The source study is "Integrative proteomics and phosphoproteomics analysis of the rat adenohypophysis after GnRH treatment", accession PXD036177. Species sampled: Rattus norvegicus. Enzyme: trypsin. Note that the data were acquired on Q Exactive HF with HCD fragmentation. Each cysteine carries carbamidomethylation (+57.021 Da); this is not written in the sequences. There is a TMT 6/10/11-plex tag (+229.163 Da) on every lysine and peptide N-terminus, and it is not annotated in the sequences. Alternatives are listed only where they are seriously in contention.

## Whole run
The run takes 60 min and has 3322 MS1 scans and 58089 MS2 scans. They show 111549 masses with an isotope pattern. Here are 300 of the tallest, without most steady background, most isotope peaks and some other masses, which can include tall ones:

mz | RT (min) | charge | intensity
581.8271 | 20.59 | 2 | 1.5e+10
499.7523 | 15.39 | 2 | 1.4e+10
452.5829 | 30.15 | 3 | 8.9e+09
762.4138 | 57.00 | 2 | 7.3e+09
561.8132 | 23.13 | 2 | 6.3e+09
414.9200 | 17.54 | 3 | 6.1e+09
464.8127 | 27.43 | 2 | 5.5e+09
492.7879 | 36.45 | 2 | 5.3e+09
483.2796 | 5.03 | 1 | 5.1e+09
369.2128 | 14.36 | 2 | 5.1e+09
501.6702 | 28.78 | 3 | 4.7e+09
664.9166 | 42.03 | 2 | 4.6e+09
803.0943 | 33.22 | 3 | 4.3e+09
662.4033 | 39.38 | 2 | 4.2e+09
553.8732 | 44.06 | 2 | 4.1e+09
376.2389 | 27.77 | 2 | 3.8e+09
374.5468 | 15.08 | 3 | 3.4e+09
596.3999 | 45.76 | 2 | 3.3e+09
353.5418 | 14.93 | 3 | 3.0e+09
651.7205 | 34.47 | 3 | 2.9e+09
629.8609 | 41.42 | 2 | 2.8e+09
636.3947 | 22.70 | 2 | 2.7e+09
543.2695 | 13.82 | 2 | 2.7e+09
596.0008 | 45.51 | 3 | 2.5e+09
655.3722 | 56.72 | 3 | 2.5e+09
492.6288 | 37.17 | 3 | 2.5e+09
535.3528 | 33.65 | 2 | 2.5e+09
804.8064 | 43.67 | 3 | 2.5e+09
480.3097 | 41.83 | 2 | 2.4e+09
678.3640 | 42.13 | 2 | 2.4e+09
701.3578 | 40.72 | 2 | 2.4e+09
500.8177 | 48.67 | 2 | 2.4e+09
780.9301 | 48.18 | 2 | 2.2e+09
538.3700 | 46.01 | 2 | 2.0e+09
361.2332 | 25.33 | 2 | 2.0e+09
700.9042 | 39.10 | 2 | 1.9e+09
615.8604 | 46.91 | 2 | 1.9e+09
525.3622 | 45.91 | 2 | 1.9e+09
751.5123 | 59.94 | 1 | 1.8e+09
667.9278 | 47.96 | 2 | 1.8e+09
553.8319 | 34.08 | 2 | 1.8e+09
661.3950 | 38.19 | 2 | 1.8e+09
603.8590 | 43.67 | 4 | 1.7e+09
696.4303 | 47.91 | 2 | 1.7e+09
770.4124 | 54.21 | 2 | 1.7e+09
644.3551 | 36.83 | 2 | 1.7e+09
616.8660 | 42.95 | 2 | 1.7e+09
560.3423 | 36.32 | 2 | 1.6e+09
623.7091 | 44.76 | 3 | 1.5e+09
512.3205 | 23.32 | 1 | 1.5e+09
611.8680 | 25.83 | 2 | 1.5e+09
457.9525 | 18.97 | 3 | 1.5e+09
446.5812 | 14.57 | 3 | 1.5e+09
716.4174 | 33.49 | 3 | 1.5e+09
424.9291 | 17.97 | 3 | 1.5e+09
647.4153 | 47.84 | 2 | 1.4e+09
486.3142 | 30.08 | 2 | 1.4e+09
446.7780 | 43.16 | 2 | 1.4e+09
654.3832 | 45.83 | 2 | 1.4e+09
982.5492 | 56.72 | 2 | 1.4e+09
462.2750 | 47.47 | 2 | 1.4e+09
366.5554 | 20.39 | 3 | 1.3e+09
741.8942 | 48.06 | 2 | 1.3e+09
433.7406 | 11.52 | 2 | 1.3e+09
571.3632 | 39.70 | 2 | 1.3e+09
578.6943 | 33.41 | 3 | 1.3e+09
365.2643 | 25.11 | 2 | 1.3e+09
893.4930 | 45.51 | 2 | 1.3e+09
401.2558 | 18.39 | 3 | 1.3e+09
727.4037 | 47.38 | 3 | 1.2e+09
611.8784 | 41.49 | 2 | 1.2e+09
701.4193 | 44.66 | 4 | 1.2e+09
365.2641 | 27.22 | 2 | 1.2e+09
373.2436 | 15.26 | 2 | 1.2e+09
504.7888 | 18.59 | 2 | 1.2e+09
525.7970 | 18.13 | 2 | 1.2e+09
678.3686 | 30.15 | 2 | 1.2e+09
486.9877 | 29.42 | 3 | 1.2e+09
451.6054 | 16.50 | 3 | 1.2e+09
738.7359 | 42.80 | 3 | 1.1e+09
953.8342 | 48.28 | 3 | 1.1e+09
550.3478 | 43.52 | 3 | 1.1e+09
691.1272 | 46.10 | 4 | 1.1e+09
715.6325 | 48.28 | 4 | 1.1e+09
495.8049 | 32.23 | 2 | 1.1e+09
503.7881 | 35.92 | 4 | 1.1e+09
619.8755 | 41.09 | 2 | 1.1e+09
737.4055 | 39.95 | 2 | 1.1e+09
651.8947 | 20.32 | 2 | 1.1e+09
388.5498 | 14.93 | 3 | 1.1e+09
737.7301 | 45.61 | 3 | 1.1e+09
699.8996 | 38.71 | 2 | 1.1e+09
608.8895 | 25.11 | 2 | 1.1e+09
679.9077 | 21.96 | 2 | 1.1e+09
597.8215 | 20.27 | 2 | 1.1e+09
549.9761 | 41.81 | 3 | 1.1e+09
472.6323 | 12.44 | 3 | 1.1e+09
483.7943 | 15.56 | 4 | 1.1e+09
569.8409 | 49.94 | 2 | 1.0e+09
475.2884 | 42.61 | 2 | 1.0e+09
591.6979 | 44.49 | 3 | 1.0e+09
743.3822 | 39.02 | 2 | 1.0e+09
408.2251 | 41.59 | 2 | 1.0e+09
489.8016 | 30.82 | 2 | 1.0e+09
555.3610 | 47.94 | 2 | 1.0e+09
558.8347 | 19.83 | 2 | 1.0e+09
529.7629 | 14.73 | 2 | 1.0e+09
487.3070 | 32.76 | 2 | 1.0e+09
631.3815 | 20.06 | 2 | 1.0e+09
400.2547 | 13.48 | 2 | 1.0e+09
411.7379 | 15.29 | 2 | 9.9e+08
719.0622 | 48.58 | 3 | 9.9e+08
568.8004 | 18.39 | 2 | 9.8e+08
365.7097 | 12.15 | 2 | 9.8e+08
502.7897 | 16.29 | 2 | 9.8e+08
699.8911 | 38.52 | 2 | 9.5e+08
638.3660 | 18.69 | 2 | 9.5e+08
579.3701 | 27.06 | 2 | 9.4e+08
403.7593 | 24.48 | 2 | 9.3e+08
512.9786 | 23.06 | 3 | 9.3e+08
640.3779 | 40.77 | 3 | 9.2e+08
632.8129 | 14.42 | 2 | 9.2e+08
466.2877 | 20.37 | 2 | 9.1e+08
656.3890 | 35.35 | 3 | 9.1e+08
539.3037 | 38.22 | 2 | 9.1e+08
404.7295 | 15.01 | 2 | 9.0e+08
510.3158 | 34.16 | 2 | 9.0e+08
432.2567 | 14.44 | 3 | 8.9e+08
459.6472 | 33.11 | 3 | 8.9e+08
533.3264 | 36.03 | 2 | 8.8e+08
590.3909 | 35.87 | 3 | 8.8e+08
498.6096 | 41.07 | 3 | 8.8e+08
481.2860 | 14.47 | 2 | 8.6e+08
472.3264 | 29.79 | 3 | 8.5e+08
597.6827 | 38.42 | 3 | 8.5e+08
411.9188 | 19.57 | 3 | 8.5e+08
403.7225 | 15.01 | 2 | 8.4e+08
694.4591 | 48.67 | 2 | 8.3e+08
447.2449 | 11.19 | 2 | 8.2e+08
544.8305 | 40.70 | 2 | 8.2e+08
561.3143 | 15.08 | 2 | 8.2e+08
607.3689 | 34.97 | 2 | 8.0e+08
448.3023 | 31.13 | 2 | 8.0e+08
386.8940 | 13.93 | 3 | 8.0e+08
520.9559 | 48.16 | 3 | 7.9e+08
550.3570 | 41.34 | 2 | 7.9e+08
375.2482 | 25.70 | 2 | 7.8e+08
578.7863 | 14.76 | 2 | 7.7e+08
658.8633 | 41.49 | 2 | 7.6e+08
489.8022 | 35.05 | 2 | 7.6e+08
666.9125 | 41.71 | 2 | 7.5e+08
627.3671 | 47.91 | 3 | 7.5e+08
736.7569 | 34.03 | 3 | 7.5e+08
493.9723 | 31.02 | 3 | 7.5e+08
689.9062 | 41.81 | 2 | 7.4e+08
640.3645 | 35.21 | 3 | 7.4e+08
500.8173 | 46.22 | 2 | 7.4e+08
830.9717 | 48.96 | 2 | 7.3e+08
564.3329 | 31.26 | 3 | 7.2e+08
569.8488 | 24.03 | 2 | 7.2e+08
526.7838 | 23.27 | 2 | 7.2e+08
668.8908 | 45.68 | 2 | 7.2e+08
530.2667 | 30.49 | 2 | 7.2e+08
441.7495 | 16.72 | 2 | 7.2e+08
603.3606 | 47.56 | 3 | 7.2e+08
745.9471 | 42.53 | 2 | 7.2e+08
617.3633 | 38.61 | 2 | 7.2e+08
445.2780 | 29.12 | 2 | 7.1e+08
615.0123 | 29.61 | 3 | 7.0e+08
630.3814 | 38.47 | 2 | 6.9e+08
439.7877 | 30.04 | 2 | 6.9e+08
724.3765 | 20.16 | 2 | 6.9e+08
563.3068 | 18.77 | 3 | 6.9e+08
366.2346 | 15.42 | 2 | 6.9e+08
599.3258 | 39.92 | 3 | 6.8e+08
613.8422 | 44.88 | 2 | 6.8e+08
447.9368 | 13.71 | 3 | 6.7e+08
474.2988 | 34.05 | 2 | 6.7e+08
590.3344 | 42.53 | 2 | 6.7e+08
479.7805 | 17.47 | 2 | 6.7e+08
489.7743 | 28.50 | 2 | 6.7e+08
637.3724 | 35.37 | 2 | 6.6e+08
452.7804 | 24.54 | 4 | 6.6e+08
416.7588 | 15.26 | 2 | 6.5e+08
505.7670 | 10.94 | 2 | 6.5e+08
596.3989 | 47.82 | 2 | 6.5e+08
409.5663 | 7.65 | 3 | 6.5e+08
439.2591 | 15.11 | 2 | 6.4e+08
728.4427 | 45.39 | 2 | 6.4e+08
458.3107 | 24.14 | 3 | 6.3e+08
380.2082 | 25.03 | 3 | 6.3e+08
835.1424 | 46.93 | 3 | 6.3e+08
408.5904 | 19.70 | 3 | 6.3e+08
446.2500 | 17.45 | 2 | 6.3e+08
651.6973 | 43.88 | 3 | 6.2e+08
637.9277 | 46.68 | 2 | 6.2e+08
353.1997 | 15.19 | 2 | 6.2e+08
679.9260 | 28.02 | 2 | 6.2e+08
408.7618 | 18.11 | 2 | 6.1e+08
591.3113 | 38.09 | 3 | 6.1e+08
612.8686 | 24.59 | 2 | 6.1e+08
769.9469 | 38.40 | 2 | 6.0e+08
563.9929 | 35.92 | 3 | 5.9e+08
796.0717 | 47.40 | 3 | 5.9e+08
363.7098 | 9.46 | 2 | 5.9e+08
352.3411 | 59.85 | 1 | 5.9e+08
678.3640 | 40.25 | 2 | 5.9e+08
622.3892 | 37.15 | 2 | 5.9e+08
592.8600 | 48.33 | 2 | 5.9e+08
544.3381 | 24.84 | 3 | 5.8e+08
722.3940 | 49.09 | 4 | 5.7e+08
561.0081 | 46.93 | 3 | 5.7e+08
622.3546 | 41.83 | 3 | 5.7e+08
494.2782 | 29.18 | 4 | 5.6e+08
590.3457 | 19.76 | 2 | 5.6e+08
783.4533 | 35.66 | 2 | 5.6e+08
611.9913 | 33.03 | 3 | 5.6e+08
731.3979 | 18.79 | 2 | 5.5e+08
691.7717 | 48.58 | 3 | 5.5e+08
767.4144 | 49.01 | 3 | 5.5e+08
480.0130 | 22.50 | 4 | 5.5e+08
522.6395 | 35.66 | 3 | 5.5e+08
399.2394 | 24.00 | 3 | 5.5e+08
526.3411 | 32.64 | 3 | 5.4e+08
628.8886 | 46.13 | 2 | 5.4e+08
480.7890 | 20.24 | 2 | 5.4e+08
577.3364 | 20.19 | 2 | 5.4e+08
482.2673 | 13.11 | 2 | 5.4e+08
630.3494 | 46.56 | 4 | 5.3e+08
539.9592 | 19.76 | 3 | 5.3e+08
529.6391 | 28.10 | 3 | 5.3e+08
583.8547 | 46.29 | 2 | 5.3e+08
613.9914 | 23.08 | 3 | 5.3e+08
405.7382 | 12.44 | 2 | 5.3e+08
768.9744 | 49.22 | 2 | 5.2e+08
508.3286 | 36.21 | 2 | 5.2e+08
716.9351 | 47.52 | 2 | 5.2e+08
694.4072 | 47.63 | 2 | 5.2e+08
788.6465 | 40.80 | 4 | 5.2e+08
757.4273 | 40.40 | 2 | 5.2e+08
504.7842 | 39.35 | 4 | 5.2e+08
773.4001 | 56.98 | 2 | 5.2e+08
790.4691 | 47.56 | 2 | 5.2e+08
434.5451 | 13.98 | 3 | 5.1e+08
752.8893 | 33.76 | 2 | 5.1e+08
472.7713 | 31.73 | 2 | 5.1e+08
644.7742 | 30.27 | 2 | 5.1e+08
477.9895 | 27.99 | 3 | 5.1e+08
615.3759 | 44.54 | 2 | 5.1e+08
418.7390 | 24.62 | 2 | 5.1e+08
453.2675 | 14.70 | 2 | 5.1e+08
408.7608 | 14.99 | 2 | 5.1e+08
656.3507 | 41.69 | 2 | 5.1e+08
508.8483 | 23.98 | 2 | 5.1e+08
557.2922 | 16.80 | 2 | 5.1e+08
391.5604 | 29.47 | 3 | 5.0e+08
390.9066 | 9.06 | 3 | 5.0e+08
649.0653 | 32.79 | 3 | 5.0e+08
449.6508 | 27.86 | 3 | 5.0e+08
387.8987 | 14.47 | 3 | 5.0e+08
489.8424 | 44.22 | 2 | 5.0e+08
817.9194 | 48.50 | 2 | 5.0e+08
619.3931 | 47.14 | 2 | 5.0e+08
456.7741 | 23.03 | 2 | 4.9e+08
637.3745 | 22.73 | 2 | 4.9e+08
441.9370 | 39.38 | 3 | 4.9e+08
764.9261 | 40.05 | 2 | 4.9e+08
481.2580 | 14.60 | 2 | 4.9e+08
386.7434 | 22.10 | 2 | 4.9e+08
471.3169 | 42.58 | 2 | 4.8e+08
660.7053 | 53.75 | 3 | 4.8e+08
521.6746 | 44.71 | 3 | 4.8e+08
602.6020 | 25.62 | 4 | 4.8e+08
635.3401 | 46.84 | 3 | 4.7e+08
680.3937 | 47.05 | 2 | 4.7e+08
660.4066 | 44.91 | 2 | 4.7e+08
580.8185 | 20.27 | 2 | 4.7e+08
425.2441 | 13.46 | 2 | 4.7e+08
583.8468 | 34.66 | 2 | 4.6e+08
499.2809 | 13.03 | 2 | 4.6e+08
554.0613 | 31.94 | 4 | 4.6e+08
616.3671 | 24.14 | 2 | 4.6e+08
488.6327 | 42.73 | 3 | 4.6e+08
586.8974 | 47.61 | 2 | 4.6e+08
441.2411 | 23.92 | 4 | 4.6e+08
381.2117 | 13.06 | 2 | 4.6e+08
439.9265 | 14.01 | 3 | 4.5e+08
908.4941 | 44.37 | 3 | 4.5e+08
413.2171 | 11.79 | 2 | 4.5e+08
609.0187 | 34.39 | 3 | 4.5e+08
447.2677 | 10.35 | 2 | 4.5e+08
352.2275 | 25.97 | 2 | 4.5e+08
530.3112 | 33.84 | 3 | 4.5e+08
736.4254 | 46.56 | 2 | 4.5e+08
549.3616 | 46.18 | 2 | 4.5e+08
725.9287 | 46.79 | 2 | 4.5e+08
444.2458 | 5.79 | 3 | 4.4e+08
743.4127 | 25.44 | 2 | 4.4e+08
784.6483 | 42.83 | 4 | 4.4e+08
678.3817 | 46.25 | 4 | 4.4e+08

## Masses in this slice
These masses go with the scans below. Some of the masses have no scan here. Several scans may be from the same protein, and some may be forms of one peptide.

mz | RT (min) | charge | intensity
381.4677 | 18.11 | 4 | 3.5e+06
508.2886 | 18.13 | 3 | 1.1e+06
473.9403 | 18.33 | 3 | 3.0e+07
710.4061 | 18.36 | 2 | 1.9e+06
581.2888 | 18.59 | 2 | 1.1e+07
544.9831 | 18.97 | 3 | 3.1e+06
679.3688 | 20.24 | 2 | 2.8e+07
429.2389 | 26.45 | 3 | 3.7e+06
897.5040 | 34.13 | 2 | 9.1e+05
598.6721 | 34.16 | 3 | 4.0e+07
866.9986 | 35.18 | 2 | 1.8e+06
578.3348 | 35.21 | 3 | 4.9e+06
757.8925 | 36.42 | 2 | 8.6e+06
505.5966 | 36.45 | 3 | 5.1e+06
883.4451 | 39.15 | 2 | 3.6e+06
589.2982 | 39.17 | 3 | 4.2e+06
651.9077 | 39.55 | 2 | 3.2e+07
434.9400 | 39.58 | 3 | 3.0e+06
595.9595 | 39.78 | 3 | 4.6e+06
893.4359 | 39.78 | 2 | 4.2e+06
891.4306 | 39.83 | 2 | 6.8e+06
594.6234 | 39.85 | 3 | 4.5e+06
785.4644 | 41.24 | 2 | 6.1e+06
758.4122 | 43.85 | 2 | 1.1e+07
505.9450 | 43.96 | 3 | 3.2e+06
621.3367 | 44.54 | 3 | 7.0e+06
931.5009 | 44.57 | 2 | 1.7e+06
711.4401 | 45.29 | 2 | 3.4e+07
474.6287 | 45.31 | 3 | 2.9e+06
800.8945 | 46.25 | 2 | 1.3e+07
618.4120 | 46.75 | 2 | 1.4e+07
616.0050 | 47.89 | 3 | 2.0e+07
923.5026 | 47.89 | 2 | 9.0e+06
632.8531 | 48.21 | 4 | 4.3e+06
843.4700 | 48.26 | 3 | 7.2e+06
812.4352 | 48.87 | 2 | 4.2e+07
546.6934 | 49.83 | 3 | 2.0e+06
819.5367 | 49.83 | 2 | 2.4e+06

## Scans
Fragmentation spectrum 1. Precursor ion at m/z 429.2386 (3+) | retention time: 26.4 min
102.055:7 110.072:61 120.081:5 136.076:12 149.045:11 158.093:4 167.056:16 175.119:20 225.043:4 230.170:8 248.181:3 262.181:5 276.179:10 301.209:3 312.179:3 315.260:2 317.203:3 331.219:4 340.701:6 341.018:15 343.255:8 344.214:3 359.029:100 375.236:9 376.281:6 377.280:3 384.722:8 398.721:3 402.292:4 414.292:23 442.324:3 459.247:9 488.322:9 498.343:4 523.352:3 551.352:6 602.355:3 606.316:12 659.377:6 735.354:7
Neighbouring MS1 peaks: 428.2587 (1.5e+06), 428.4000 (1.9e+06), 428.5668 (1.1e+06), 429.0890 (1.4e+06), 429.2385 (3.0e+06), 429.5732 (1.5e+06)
Peak identities: 175.119 = y1 +R, 312.179 = y2 +H, 459.247 = y3 +F, 606.316 = y4 +F, 735.354 = y5 +E, 343.255 = b1 +L, 414.292 = b2 +A, 551.352 = b3 +H, 276.179 = b3++, 340.701 = b4++ +E, 158.093 = y1-NH3, 315.260 = a1, 523.352 = a3, 102.055 = E immonium, 110.072 = H immonium, 120.081 = F immonium, 230.170 = whole tag
Putative peptide: LAHEFFHR, 0.99

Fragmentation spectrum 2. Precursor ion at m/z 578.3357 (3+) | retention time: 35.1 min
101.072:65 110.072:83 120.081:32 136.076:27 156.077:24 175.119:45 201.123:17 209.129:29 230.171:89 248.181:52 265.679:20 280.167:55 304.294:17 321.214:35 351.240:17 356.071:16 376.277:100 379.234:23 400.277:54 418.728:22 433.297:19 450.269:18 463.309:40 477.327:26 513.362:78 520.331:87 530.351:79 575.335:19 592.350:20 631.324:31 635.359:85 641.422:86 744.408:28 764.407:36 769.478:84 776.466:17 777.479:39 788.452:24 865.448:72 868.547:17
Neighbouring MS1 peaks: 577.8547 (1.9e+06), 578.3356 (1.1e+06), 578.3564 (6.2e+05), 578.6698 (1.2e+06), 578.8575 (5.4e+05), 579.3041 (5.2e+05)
Peak identities: 376.277 = y1 +K, 463.309 = y2 +S, 520.331 = y3 +G, 635.359 = y4 +D, 764.407 = y5 +E, 865.448 = y6 +T, 400.277 = b2 +AV, 513.362 = b3 +L, 641.422 = b4 +Q, 769.478 = b5 +Q, 868.547 = b6 +V, 201.123 = int(VT), 101.072 = Q immonium, 230.171 = whole tag
Putative peptide: AVLQQVTEDGSK, 0.99

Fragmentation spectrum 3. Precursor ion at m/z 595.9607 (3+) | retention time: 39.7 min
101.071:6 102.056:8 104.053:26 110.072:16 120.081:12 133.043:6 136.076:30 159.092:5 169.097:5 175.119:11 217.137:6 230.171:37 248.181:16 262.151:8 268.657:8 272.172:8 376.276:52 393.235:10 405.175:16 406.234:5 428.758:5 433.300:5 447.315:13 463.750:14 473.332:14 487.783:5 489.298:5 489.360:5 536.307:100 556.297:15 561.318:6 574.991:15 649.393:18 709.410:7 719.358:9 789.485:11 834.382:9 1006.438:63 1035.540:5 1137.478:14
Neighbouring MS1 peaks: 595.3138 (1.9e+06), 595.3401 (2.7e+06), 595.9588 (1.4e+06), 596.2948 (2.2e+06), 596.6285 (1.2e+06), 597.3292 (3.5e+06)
Peak identities: 376.276 = y1 +K, 536.307 = y2 +C, 268.657 = y2++, 649.393 = y3 +I, 393.235 = b1 +Y, 556.297 = b2 +Y, 719.358 = b3 +Y, 834.382 = b4 +D, 1006.438 = b6 +GD, 1137.478 = b7 +M, 104.053 = M immonium, 133.043 = C(cam) immonium, 136.076 = Y immonium, 230.171 = whole tag
Putative peptide: YYYDGDMICK, 0.99

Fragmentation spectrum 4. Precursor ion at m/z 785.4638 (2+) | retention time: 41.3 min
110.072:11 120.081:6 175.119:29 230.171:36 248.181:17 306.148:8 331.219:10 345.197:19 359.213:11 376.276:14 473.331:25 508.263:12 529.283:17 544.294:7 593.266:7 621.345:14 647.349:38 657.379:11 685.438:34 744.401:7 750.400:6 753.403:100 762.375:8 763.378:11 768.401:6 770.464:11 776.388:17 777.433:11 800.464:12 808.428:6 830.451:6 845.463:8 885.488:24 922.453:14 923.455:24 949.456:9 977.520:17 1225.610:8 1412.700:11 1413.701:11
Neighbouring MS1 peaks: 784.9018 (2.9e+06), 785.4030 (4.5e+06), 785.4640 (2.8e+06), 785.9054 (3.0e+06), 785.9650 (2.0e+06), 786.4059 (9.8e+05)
Peak identities: 175.119 = y1 +R, 685.438 = y6, 800.464 = y7 +N(deam), 359.213 = b1 +E, 544.294 = b3 +AN, 657.379 = b4 +L, 770.464 = b5 +L, 885.488 = b6 +N(deam), 331.219 = a1, 230.171 = whole tag
Putative peptide: EANLLN(deam)AVIVQR, 0.99

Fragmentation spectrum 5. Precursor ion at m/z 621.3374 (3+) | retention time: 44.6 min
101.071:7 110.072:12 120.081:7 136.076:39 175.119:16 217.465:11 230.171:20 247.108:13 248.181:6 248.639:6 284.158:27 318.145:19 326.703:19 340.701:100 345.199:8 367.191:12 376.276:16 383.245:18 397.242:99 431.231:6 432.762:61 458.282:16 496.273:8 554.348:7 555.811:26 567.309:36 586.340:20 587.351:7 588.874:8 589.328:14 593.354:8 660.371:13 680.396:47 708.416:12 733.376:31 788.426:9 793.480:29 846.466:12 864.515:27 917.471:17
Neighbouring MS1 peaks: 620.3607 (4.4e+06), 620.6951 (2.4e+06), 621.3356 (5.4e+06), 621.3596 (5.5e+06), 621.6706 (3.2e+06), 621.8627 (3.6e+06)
Peak identities: 175.119 = y1 +R, 660.371 = y6, 788.426 = y7 +Q, 917.471 = y8 +E, 345.199 = b1 +D, 458.282 = b2 +L, 586.340 = b4 +GA, 733.376 = b5 +M(ox), 846.466 = b6 +I, 101.071 = Q immonium, 230.171 = whole tag
Putative peptide: DLGAM(ox)IVEQGTVLDR, 0.99

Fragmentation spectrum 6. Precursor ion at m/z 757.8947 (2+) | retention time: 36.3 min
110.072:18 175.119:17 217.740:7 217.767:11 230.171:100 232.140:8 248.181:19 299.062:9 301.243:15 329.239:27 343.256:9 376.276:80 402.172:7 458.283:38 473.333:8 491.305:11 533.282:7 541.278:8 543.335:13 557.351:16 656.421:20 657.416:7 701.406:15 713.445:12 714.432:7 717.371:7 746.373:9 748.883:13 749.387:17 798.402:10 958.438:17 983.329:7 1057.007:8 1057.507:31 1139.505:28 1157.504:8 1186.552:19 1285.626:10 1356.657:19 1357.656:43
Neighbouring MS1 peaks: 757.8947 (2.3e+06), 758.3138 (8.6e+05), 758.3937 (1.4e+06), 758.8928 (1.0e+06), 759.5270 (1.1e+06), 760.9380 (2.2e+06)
Peak identities: 376.276 = y1 +K, 491.305 = y2 +D, 798.402 = y4 +CF, 958.438 = y5 +C, 1057.507 = y6 +V, 1186.552 = y7 +E, 329.239 = b1 +V, 458.283 = b2 +E, 557.351 = b3 +V, 1139.505 = b7, 301.243 = a1, 748.883 = parent-H2O++, 749.387 = parent-NH3++, 230.171 = whole tag
Putative peptide: VEVCCFDK, 0.99

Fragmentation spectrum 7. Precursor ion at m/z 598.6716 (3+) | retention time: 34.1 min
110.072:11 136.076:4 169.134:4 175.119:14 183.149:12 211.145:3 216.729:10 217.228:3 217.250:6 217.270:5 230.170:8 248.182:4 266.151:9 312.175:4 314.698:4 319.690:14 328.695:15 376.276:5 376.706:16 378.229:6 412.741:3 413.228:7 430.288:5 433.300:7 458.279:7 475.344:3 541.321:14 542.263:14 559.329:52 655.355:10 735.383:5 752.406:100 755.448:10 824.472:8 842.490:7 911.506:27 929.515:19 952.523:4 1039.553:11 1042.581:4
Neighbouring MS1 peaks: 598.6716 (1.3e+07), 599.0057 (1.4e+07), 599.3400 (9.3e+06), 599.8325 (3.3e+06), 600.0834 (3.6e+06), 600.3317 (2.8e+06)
Peak identities: 175.119 = y1 +R, 312.175 = y2 +H, 413.228 = y3 +T, 542.263 = y4 +E, 655.355 = y5 +I, 752.406 = y6 +P, 376.706 = y6++, 952.523 = y8 +SI, 1039.553 = y9 +S, 458.279 = b2 +EV, 559.329 = b3 +T, 755.448 = b5 +PV, 842.490 = b6 +S, 929.515 = b7 +S, 1042.581 = b8 +I, 735.383 = y6-NH3, 541.321 = b3-H2O, 824.472 = b6-H2O, 911.506 = b7-H2O, 430.288 = a2, 183.149 = int(IP-CO), 211.145 = int(IP), 110.072 = H immonium, 230.170 = whole tag
Putative peptide: EVTPVSSIPIETHR, 0.99

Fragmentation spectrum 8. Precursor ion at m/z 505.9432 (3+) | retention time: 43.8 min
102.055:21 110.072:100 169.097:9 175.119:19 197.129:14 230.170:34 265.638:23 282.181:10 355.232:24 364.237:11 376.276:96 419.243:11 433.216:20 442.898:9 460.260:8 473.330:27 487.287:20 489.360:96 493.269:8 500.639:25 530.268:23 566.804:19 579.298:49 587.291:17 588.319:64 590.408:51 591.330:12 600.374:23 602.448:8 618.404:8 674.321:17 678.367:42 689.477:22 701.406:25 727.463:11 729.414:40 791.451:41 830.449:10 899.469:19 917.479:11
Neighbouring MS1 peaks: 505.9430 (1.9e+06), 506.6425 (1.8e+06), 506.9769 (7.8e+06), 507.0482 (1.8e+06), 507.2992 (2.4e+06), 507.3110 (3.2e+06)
Peak identities: 175.119 = y1 +R, 433.216 = y5, 530.268 = y6 +P, 265.638 = y6++, 587.291 = y7 +G, 674.321 = y8 +S, 487.287 = b2 +WA, 600.374 = b3 +I, 729.414 = b4 +E, 102.055 = E immonium, 230.170 = whole tag
Putative peptide: WAIELSGPGGGSR, 0.99

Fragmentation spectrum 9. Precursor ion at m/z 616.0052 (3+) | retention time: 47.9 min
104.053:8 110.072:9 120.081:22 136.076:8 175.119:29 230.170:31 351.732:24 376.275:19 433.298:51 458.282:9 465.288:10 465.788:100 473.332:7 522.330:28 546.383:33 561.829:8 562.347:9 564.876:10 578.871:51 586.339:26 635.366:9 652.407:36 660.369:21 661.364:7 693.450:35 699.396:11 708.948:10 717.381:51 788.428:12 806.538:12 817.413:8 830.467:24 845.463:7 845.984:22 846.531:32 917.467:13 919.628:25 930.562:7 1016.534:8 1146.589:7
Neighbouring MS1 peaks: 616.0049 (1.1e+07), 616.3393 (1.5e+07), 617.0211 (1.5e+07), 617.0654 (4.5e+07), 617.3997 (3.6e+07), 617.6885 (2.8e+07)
Compared with scan 5, the neutral mass is about 16.00 Da lighter. The peaks in common include that scan's b2, b4, y1, y6, y7 and y8. Moved by the same mass: that scan's b5 to 717.381, b6 to 830.467.
Peak identities: 175.119 = y1 +R, 660.369 = y6, 788.428 = y7 +Q, 917.467 = y8 +E, 1016.534 = y9 +V, 458.282 = b2 +DL, 586.339 = b4 +GA, 717.381 = b5 +M, 830.467 = b6 +I, 104.053 = M immonium, 230.170 = whole tag
Putative peptide: DLGAMIVEQGTVLDR, 0.99

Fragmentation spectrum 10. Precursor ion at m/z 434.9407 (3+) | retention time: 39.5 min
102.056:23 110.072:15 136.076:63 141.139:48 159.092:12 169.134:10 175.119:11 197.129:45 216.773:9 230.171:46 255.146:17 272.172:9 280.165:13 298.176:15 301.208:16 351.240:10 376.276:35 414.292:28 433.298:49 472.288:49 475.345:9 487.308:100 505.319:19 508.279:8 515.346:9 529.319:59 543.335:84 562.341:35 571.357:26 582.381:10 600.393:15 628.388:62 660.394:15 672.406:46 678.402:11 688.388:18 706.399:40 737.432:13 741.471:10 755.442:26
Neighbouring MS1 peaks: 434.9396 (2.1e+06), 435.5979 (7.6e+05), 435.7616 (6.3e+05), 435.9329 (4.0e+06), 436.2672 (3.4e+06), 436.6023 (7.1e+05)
Peak identities: 376.276 = y1 +K, 433.298 = y2 +G, 562.341 = y3 +E, 529.319 = b3 +VAE, 628.388 = b4 +V, 741.471 = b5 +L, 600.393 = a4, 102.056 = E immonium, 230.171 = whole tag
Putative peptide: VAEVLEGK, 0.98

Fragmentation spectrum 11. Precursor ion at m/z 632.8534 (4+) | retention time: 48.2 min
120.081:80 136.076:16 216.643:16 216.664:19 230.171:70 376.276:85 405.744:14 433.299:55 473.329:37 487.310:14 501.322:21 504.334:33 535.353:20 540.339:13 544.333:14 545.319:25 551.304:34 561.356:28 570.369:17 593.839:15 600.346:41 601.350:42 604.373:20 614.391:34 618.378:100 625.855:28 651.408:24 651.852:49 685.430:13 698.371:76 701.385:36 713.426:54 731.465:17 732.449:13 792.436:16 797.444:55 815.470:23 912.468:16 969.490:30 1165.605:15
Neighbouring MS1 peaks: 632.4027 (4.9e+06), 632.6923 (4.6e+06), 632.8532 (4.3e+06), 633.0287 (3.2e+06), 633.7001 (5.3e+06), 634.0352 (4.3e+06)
Peak identities: 376.276 = y1 +K, 504.334 = y2 +Q, 651.408 = y3 +F, 651.852 = b8++, 701.385 = b9++ +V, 487.310 = y2-NH3, 685.430 = b2-NH3, 792.436 = b11-H2O++, 544.333 = int(KGE), 120.081 = F immonium, 230.171 = whole tag
Putative peptide: DKGEDGLEVLSFEFQK, 0.90

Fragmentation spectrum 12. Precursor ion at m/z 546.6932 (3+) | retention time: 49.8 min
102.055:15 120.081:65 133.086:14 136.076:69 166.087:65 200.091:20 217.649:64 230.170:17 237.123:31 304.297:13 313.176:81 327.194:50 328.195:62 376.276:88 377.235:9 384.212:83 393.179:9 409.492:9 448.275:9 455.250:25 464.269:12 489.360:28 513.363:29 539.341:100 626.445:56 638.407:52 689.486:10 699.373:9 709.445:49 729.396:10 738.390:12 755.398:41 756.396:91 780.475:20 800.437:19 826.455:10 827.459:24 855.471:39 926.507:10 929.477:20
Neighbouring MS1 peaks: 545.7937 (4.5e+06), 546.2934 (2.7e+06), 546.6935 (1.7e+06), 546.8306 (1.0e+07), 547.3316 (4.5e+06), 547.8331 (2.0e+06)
Peak identities: 376.276 = y1 +K, 489.360 = y2 +I, 689.486 = y4 +SL, 513.363 = b3 +VLA, 626.445 = b4 +L, 102.055 = E immonium, 230.170 = whole tag
Putative peptide: VLALPPESLIK, 0.90

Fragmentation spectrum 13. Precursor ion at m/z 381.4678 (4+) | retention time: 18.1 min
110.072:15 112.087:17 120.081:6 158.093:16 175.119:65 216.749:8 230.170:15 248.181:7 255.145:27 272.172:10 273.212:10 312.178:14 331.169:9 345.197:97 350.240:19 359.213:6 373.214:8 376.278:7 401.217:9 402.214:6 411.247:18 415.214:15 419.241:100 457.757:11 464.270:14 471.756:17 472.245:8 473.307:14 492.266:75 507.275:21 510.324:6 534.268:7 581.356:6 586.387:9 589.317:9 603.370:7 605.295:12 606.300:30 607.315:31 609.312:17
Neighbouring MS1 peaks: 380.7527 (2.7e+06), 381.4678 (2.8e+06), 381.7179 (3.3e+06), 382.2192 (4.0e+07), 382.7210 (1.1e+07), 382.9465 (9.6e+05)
Peak identities: 175.119 = y1 +R, 312.178 = y2 +H, 411.247 = y3 +V, 581.356 = y5 +AV, 331.169 = b3++ +CRD, 415.214 = b5++ +PA, 471.756 = b6++ +L, 507.275 = b7++ +A, 158.093 = y1-NH3, 110.072 = H immonium, 112.087 = R-NH3 immonium, 230.170 = whole tag
Putative peptide: CRDPALAVVHR, 0.99

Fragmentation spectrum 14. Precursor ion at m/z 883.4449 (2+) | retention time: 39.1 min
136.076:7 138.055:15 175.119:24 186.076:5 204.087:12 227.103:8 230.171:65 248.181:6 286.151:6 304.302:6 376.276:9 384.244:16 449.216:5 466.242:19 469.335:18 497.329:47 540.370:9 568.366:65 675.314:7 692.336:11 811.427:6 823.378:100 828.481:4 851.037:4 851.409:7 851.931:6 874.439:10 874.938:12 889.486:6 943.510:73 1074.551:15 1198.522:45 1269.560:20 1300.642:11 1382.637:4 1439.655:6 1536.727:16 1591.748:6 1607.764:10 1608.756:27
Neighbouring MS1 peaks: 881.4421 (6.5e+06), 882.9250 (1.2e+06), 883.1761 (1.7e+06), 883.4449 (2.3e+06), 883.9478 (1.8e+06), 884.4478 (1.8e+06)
Peak identities: 175.119 = y1 +R, 466.242 = y3 +YQ, 692.336 = y5 +PE, 823.378 = y6 +M, 1198.522 = y9 +PYD, 1269.560 = y10 +A, 1382.637 = y11 +L, 1439.655 = y12 +G, 384.244 = b2 +PG, 497.329 = b3 +L, 568.366 = b4 +A, 828.481 = b6 +PY, 943.510 = b7 +D, 1074.551 = b8 +M, 1300.642 = b10 +PE, 286.151 = y2-NH3, 449.216 = y3-NH3, 675.314 = y5-NH3, 469.335 = a3, 540.370 = a4, 874.439 = parent-H2O++, 874.938 = parent-NH3++, 227.103 = int(PE), 136.076 = Y immonium, 230.171 = whole tag
Putative peptide: PGLAPYDMPEYQR, 0.99

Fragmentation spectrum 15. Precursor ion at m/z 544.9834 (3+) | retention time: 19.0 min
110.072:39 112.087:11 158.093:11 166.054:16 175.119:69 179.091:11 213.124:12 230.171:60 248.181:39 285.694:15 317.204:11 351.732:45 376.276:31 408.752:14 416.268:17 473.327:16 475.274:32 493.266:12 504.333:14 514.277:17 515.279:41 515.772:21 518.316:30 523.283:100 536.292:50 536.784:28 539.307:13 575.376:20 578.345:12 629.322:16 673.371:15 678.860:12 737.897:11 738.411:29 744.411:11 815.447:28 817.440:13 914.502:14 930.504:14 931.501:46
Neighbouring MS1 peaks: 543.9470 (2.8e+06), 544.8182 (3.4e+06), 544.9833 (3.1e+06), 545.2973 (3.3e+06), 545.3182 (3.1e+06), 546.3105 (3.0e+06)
Peak identities: 175.119 = y1 +R, 817.440 = y7, 931.501 = y8 +N, 351.732 = b2++ +KD, 408.752 = b3++ +N, 158.093 = y1-NH3, 539.307 = parent-NH3+++, 112.087 = R-NH3 immonium, 230.171 = whole tag
Putative peptide: KDNPETTLTR, 0.45; alternatively something unlisted, 0.55

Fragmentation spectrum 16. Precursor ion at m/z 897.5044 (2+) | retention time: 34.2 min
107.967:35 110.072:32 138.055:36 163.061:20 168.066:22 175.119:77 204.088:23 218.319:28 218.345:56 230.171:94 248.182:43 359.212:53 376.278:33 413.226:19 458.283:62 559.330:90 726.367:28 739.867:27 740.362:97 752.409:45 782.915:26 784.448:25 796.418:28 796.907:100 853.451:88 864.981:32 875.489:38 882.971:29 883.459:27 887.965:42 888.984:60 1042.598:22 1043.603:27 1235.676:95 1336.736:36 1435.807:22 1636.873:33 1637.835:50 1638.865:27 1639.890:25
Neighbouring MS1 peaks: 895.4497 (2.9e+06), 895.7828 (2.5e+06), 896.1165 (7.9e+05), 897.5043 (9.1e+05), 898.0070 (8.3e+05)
Same neutral mass as scan 7, at another charge and at about the same time. Recurring here: that scan's b2, b3, b8, y1, y3 and y6.
Peak identities: 175.119 = y1 +R, 413.226 = y3 +TH, 752.409 = y6 +PIE, 1235.676 = y11, 1336.736 = y12 +T, 1435.807 = y13 +V, 359.212 = b1 +E, 458.283 = b2 +V, 559.330 = b3 +T, 1042.598 = b8, 888.984 = parent-NH3++, 110.072 = H immonium, 230.171 = whole tag, 1043.603 = b8 M+1
Putative peptide: EVTPVSSIPIETHR, 0.90

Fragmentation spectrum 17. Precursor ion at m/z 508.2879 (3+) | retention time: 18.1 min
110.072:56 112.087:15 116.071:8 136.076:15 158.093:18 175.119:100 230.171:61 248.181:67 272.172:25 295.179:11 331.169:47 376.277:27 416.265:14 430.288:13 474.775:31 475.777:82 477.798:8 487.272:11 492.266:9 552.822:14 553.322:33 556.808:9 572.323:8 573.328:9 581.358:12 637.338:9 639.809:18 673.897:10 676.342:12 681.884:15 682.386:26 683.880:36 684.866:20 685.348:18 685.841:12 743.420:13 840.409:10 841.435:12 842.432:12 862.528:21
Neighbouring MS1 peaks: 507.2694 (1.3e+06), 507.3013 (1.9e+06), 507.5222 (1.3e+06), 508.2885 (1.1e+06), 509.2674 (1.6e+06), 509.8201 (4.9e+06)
The same neutral mass as scan 13, in a different charge state and at about the same time. Recurring here: that scan's b3++, y1 and y5.
Peak identities: 175.119 = y1 +R, 581.358 = y5, 862.528 = y8 +PAL, 331.169 = b3++ +CRD, 556.808 = b8++, 158.093 = y1-NH3, 110.072 = H immonium, 112.087 = R-NH3 immonium, 230.171 = whole tag
Putative peptide: CRDPALAVVHR, 0.90

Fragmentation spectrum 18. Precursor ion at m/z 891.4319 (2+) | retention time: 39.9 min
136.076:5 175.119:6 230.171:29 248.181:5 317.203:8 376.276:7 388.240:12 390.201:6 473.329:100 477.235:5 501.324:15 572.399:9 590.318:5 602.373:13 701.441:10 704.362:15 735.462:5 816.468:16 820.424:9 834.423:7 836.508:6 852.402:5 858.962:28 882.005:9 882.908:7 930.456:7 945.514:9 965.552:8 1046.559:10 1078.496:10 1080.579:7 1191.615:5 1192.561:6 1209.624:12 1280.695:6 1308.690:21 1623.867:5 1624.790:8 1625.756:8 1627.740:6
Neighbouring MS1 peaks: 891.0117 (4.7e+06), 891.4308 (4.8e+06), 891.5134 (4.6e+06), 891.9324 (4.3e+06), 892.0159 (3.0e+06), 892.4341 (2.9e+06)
Peak identities: 175.119 = y1 +R, 852.402 = y6, 1078.496 = y8 +PE, 390.201 = b1 +C, 477.235 = b2 +S, 590.318 = b3 +L, 704.362 = b4 +N, 930.456 = b6 +PE, 882.908 = parent-NH3++, 230.171 = whole tag
Putative peptide: CSLNPEWNETFR, 0.99

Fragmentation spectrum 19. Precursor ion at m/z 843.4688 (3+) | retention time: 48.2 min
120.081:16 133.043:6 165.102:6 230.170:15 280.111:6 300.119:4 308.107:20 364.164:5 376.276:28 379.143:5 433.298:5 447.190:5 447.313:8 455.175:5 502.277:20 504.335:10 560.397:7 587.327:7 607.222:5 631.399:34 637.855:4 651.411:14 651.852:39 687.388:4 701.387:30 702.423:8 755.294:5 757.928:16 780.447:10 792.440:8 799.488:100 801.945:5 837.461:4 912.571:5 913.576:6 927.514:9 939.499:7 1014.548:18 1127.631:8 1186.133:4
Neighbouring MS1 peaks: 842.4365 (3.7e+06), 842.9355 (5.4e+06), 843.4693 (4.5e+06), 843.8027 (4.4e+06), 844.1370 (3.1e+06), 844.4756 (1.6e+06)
Same neutral mass as scan 11, at another charge and at about the same time. Recurring here: that scan's b8++, b9++, y1 and y2.
Peak identities: 376.276 = y1 +K, 504.335 = y2 +Q, 780.447 = y4 +EF, 927.514 = y5 +F, 1014.548 = y6 +S, 1127.631 = y7 +L, 502.277 = b5++, 587.327 = b7++ +GL, 651.852 = b8++ +E, 701.387 = b9++ +V, 757.928 = b10++ +L, 939.499 = b13++ +SFE, 792.440 = b11-H2O++, 837.461 = parent-H2O+++, 120.081 = F immonium, 230.170 = whole tag
Putative peptide: DKGEDGLEVLSFEFQK, 0.99

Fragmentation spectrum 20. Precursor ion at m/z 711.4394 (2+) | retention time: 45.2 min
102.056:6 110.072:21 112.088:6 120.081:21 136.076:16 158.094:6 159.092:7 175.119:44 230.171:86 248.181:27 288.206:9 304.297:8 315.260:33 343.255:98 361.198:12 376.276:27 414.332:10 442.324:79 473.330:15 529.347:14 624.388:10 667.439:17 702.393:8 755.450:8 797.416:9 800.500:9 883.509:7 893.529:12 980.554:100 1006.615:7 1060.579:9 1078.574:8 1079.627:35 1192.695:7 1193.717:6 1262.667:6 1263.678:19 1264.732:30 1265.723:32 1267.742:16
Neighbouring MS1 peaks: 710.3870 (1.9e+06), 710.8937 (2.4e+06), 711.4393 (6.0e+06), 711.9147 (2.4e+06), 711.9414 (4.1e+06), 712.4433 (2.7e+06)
Peak identities: 175.119 = y1 +R, 529.347 = y4 +LLQ, 755.450 = y6 +PE, 883.509 = y8 +GA, 980.554 = y9 +P, 1079.627 = y10 +V, 343.255 = b1 +I, 442.324 = b2 +V, 667.439 = b5 +PGA, 893.529 = b7 +PE, 1006.615 = b8 +L, 158.094 = y1-NH3, 315.260 = a1, 414.332 = a2, 102.056 = E immonium, 112.088 = R-NH3 immonium, 230.171 = whole tag
Putative peptide: IVPGAPELLQR, 0.99

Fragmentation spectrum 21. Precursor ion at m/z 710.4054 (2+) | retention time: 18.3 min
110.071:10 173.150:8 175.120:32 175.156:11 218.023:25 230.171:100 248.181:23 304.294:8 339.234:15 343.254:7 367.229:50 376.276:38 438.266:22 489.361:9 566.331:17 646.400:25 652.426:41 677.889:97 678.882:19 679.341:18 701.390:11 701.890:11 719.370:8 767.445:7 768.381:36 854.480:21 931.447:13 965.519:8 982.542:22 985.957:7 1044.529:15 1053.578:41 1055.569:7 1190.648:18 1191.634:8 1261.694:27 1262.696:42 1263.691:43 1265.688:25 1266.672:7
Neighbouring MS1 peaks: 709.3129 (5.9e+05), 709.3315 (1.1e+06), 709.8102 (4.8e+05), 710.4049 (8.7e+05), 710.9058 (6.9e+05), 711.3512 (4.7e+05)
Peak identities: 376.276 = y1 +K, 489.361 = y2 +L, 652.426 = y3 +Y, 767.445 = y4 +D, 854.480 = y5 +S, 982.542 = y6 +Q, 1053.578 = y7 +A, 367.229 = b1 +H, 438.266 = b2 +A, 566.331 = b3 +Q, 768.381 = b5 +SD, 931.447 = b6 +Y, 1044.529 = b7 +L, 965.519 = y6-NH3, 339.234 = a1, 701.390 = parent-H2O++, 701.890 = parent-NH3++, 110.071 = H immonium, 230.171 = whole tag
Putative peptide: HAQSDYLK, 0.99

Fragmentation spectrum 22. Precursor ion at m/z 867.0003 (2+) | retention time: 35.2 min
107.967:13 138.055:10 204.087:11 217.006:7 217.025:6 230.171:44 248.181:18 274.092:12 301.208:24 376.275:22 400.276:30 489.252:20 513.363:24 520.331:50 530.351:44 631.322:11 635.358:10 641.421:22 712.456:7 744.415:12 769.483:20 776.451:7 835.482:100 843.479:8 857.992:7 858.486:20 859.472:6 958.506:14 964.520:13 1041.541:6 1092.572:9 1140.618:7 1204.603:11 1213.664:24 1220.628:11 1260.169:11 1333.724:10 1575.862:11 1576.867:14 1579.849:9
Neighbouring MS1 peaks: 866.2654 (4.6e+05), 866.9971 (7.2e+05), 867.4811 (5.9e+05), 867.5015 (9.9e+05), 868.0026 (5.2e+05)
The same neutral mass as scan 2, at another charge and at about the same time. Shared peaks include scan 2's b2, b3, b4, b5, y1, y3 and y4.
Peak identities: 376.275 = y1 +K, 520.331 = y3 +GS, 635.358 = y4 +D, 964.520 = y7 +VTE, 1092.572 = y8 +Q, 1220.628 = y9 +Q, 1333.724 = y10 +L, 301.208 = b1 +A, 400.276 = b2 +V, 513.363 = b3 +L, 641.421 = b4 +Q, 769.483 = b5 +Q, 1213.664 = b9, 857.992 = parent-H2O++, 858.486 = parent-NH3++, 230.171 = whole tag
Putative peptide: AVLQQVTEDGSK, 0.99

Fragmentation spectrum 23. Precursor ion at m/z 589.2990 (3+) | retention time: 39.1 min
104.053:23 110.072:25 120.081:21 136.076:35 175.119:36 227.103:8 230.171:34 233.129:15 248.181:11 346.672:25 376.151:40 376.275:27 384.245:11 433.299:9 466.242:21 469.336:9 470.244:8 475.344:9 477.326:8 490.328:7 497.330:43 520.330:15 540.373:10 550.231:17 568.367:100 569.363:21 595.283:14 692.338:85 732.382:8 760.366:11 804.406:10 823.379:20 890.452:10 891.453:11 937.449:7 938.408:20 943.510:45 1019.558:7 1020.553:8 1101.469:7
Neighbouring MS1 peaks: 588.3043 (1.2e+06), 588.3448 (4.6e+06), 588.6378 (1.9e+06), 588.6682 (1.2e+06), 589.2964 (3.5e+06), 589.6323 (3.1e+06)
Same neutral mass as scan 14, at another charge and at about the same time. The peaks in common include that scan's b2, b3, b4, b7, y1, y3, y5 and y6.
Peak identities: 175.119 = y1 +R, 466.242 = y3 +YQ, 595.283 = y4 +E, 692.338 = y5 +P, 346.672 = y5++, 823.379 = y6 +M, 938.408 = y7 +D, 1101.469 = y8 +Y, 384.245 = b2 +PG, 497.330 = b3 +L, 568.367 = b4 +A, 943.510 = b7 +PYD, 469.336 = a3, 540.373 = a4, 227.103 = int(PE), 376.151 = int(PYD), 104.053 = M immonium, 136.076 = Y immonium, 230.171 = whole tag
Putative peptide: PGLAPYDMPEYQR, 0.99

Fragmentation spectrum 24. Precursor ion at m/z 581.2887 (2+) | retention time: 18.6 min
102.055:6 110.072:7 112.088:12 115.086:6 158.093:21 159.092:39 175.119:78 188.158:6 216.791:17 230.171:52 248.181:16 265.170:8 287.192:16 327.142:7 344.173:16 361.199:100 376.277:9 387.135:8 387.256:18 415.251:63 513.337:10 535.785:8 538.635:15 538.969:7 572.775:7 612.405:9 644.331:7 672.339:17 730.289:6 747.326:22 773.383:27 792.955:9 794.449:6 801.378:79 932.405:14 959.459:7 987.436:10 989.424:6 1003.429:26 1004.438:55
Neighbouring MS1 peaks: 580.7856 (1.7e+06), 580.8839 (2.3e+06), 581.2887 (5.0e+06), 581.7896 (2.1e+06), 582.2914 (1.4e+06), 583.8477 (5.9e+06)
Peak identities: 175.119 = y1 +R, 361.199 = y2 +W, 747.326 = y5 +PCE, 287.192 = b1 +G, 415.251 = b2 +Q, 672.339 = b4 +PC, 801.378 = b5 +E, 158.093 = y1-NH3, 344.173 = y2-NH3, 387.256 = a2, 773.383 = a5, 572.775 = parent-NH3++, 387.135 = int(PCE), 102.055 = E immonium, 112.088 = R-NH3 immonium, 159.092 = W immonium, 230.171 = whole tag
Putative peptide: GQPCEWR, 0.99

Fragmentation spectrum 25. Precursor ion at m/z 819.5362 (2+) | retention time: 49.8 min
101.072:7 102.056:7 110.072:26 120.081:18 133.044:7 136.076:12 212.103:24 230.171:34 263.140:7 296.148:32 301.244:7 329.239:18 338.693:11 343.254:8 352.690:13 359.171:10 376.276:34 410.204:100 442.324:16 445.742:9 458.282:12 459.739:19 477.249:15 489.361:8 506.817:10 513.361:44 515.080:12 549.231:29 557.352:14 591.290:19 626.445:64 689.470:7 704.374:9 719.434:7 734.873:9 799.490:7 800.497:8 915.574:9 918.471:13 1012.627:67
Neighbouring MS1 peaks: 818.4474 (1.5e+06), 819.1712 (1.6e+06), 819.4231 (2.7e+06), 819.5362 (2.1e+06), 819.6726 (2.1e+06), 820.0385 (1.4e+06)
The same neutral mass as scan 12, in a different charge state and at about the same time. Shared peaks include scan 12's b3, b4, y1 and y2.
Peak identities: 376.276 = y1 +K, 489.361 = y2 +I, 915.574 = y6, 1012.627 = y7 +P, 506.817 = y7++, 329.239 = b1 +V, 442.324 = b2 +L, 513.361 = b3 +A, 626.445 = b4 +L, 301.244 = a1, 102.056 = E immonium, 230.171 = whole tag
Putative peptide: VLALPPESLIK, 0.99

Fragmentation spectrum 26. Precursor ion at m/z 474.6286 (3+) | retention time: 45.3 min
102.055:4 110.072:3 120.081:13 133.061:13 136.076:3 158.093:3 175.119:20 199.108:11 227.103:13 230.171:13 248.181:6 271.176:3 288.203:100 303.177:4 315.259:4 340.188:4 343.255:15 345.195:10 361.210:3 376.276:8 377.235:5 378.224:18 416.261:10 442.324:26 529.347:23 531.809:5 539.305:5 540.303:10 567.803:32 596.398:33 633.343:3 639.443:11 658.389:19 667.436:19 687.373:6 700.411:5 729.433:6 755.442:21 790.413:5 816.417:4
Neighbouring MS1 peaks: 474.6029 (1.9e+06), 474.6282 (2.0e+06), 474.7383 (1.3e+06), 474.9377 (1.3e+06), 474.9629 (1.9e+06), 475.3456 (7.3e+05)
Same neutral mass as scan 20, in a different charge state and at about the same time. The peaks in common include scan 20's b1, b2, b5, y1, y4 and y6.
Peak identities: 175.119 = y1 +R, 303.177 = y2 +Q, 416.261 = y3 +L, 529.347 = y4 +L, 658.389 = y5 +E, 755.442 = y6 +P, 378.224 = y6++, 343.255 = b1 +I, 442.324 = b2 +V, 596.398 = b4 +PG, 667.436 = b5 +A, 158.093 = y1-NH3, 315.259 = a1, 639.443 = a5, 199.108 = int(PE-CO), 227.103 = int(PE), 340.188 = int(PEL), 102.055 = E immonium, 230.171 = whole tag
Putative peptide: IVPGAPELLQR, 0.99

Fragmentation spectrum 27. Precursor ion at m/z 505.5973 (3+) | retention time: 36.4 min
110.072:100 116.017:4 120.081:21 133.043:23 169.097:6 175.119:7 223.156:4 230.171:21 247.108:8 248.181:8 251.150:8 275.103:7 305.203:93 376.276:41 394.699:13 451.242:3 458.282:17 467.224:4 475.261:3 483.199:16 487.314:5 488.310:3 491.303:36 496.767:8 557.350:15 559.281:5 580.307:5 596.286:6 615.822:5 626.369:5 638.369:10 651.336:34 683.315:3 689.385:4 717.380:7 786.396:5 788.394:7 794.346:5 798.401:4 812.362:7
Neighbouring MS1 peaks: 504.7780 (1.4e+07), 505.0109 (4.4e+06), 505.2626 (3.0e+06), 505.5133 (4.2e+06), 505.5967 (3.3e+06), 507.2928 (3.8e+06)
Same neutral mass as scan 6, at another charge and at about the same time. The peaks in common include that scan's b2, b3, y1, y2 and y4.
Peak identities: 376.276 = y1 +K, 491.303 = y2 +D, 638.369 = y3 +F, 798.401 = y4 +C, 458.282 = b2 +VE, 557.350 = b3 +V, 717.380 = b4 +C, 689.385 = a4, 120.081 = F immonium, 133.043 = C(cam) immonium, 230.171 = whole tag
Putative peptide: VEVCCFDK, 0.99

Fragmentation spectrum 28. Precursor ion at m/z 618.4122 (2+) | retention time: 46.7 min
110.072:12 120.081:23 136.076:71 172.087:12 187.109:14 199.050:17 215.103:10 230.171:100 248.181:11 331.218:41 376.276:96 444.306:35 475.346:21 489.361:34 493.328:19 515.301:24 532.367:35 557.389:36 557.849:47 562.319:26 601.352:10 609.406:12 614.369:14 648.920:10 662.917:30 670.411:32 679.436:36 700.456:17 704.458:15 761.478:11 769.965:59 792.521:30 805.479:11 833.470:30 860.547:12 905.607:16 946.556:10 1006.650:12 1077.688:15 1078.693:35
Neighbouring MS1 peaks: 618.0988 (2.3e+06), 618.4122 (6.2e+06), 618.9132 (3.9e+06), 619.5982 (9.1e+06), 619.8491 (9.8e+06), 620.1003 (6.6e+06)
Peak identities: 376.276 = y1 +K, 475.346 = y2 +V, 532.367 = y3 +G, 679.436 = y4 +F, 792.521 = y5 +L, 905.607 = y6 +I, 331.218 = b1 +T, 444.306 = b2 +I, 557.389 = b3 +L, 704.458 = b4 +F, 761.478 = b5 +G, 860.547 = b6 +V, 609.406 = parent-H2O++, 120.081 = F immonium, 230.171 = whole tag
Putative peptide: TILFGVK, 0.99

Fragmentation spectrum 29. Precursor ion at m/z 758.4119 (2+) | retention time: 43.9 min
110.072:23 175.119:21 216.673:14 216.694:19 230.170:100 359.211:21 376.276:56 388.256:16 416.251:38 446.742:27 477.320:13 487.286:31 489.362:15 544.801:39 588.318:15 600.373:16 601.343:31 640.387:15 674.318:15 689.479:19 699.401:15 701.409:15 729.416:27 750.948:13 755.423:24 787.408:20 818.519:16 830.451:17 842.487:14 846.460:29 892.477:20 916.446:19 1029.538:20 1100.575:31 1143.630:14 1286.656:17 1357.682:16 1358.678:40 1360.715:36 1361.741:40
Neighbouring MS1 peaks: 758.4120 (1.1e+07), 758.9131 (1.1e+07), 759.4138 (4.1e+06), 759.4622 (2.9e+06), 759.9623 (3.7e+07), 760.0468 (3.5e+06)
Same neutral mass as scan 8, at another charge and at about the same time. The peaks in common include scan 8's b2, b3, b4, y1 and y8.
Peak identities: 175.119 = y1 +R, 674.318 = y8, 787.408 = y9 +L, 916.446 = y10 +E, 1029.538 = y11 +I, 1100.575 = y12 +A, 416.251 = b1 +W, 487.286 = b2 +A, 600.373 = b3 +I, 729.416 = b4 +E, 842.487 = b5 +L, 388.256 = a1, 230.170 = whole tag
Putative peptide: WAIELSGPGGGSR, 0.99

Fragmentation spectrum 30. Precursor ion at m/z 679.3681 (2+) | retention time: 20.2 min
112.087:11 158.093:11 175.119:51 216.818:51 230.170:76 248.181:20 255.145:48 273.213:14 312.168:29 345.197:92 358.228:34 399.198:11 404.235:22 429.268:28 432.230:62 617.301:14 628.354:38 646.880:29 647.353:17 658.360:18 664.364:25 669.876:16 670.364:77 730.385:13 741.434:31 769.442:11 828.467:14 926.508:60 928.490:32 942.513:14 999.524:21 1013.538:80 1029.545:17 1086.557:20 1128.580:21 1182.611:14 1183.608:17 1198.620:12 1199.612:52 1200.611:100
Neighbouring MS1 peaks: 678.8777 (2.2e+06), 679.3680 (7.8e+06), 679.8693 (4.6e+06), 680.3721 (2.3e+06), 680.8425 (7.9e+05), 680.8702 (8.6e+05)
Peak identities: 175.119 = y1 +R, 617.301 = y6, 730.385 = y7 +L, 926.508 = y9 +PV, 1013.538 = y10 +S, 345.197 = b1 +D, 432.230 = b2 +S, 628.354 = b4 +PV, 741.434 = b5 +L, 828.467 = b6 +S, 942.513 = b7 +N, 1029.545 = b8 +S, 1086.557 = b9 +G, 1183.608 = b10 +P, 158.093 = y1-NH3, 255.145 = y2-NH3, 312.168 = y3-NH3, 399.198 = y4-NH3, 404.235 = a2, 670.364 = parent-H2O++, 112.087 = R-NH3 immonium, 230.170 = whole tag
Putative peptide: DSPVLSNSGPR, 0.99

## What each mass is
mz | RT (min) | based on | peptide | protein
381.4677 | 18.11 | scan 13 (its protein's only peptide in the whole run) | CRDPALAVVHR | Smoc1 (rests on one peptide)
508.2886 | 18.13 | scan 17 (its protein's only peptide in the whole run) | CRDPALAVVHR | Smoc1 (rests on one peptide)
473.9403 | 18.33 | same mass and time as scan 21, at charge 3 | HAQSDYLK | Stx16
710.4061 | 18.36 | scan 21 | HAQSDYLK | Stx16
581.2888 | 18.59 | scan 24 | GQPCEWR | Atp13a1
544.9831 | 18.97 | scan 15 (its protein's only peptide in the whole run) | KDNPETTLTR (only a guess) | Lad1, if the peptide is right (rests on one peptide)
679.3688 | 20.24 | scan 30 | DSPVLSNSGPR | Atp13a1
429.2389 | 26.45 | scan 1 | LAHEFFHR | Rars2
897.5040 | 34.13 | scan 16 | EVTPVSSIPIETHR | Atp13a1
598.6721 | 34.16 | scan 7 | EVTPVSSIPIETHR | Atp13a1
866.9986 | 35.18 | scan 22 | AVLQQVTEDGSK | Rars2
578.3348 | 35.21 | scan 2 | AVLQQVTEDGSK | Rars2
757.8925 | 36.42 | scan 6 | VEVCCFDK | Atp13a1
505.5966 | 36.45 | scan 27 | VEVCCFDK | Atp13a1
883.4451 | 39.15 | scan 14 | PGLAPYDMPEYQR | Ampd3
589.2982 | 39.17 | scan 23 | PGLAPYDMPEYQR | Ampd3
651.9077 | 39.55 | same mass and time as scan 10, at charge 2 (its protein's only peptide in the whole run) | VAEVLEGK | Aarsd1 (rests on one peptide)
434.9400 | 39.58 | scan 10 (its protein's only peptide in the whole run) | VAEVLEGK | Aarsd1 (rests on one peptide)
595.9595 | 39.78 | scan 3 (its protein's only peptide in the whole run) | YYYDGDMICK | Gabpa (rests on one peptide)
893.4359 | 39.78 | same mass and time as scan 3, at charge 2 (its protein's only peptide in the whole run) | YYYDGDMICK | Gabpa (rests on one peptide)
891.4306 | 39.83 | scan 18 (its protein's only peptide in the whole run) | CSLNPEWNETFR | Prkcb (rests on one peptide)
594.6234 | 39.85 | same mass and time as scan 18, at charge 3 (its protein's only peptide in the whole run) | CSLNPEWNETFR | Prkcb (rests on one peptide)
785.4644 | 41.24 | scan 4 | EANLLN(deam)AVIVQR | Nsfl1c
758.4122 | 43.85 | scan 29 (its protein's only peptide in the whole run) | WAIELSGPGGGSR | Emc4 (rests on one peptide)
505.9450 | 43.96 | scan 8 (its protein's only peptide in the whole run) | WAIELSGPGGGSR | Emc4 (rests on one peptide)
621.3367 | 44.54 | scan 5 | DLGAM(ox)IVEQGTVLDR | Stx16
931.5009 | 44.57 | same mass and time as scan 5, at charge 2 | DLGAM(ox)IVEQGTVLDR | Stx16
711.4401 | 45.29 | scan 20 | IVPGAPELLQR | Pdxp
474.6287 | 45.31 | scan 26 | IVPGAPELLQR | Pdxp
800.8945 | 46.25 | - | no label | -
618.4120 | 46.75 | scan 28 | TILFGVK | Atp13a1
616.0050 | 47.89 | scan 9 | DLGAMIVEQGTVLDR | Stx16
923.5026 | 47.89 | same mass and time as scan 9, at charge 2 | DLGAMIVEQGTVLDR | Stx16
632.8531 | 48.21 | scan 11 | DKGEDGLEVLSFEFQK | Atp13a1
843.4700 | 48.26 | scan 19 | DKGEDGLEVLSFEFQK | Atp13a1
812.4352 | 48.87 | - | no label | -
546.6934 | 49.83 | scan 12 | VLALPPESLIK | Rars2
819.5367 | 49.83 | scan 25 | VLALPPESLIK | Rars2

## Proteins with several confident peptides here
- Scans 1, 2, 12, 22 and 25: 3 peptides of Probable arginine--tRNA ligase, mitochondrial (Rars2, B0BNA3). These scans cover residues 16-26, 100-111 and 222-229 of its 578 residues.
- Scans 5, 9 and 21: 2 peptides of Syntaxin 16 (Stx16, D3Z9R7). These scans cover residues 179-186 and 257-271 of its 326 residues.
- Scans 6, 7, 11, 16, 19, 24, 27, 28 and 30: 6 peptides of Endoplasmic reticulum transmembrane helix translocase (Atp13a1, A6KAB6). These scans cover residues 155-170, 423-429, 521-528, 550-563, 773-779 and 892-902 of its 1197 residues.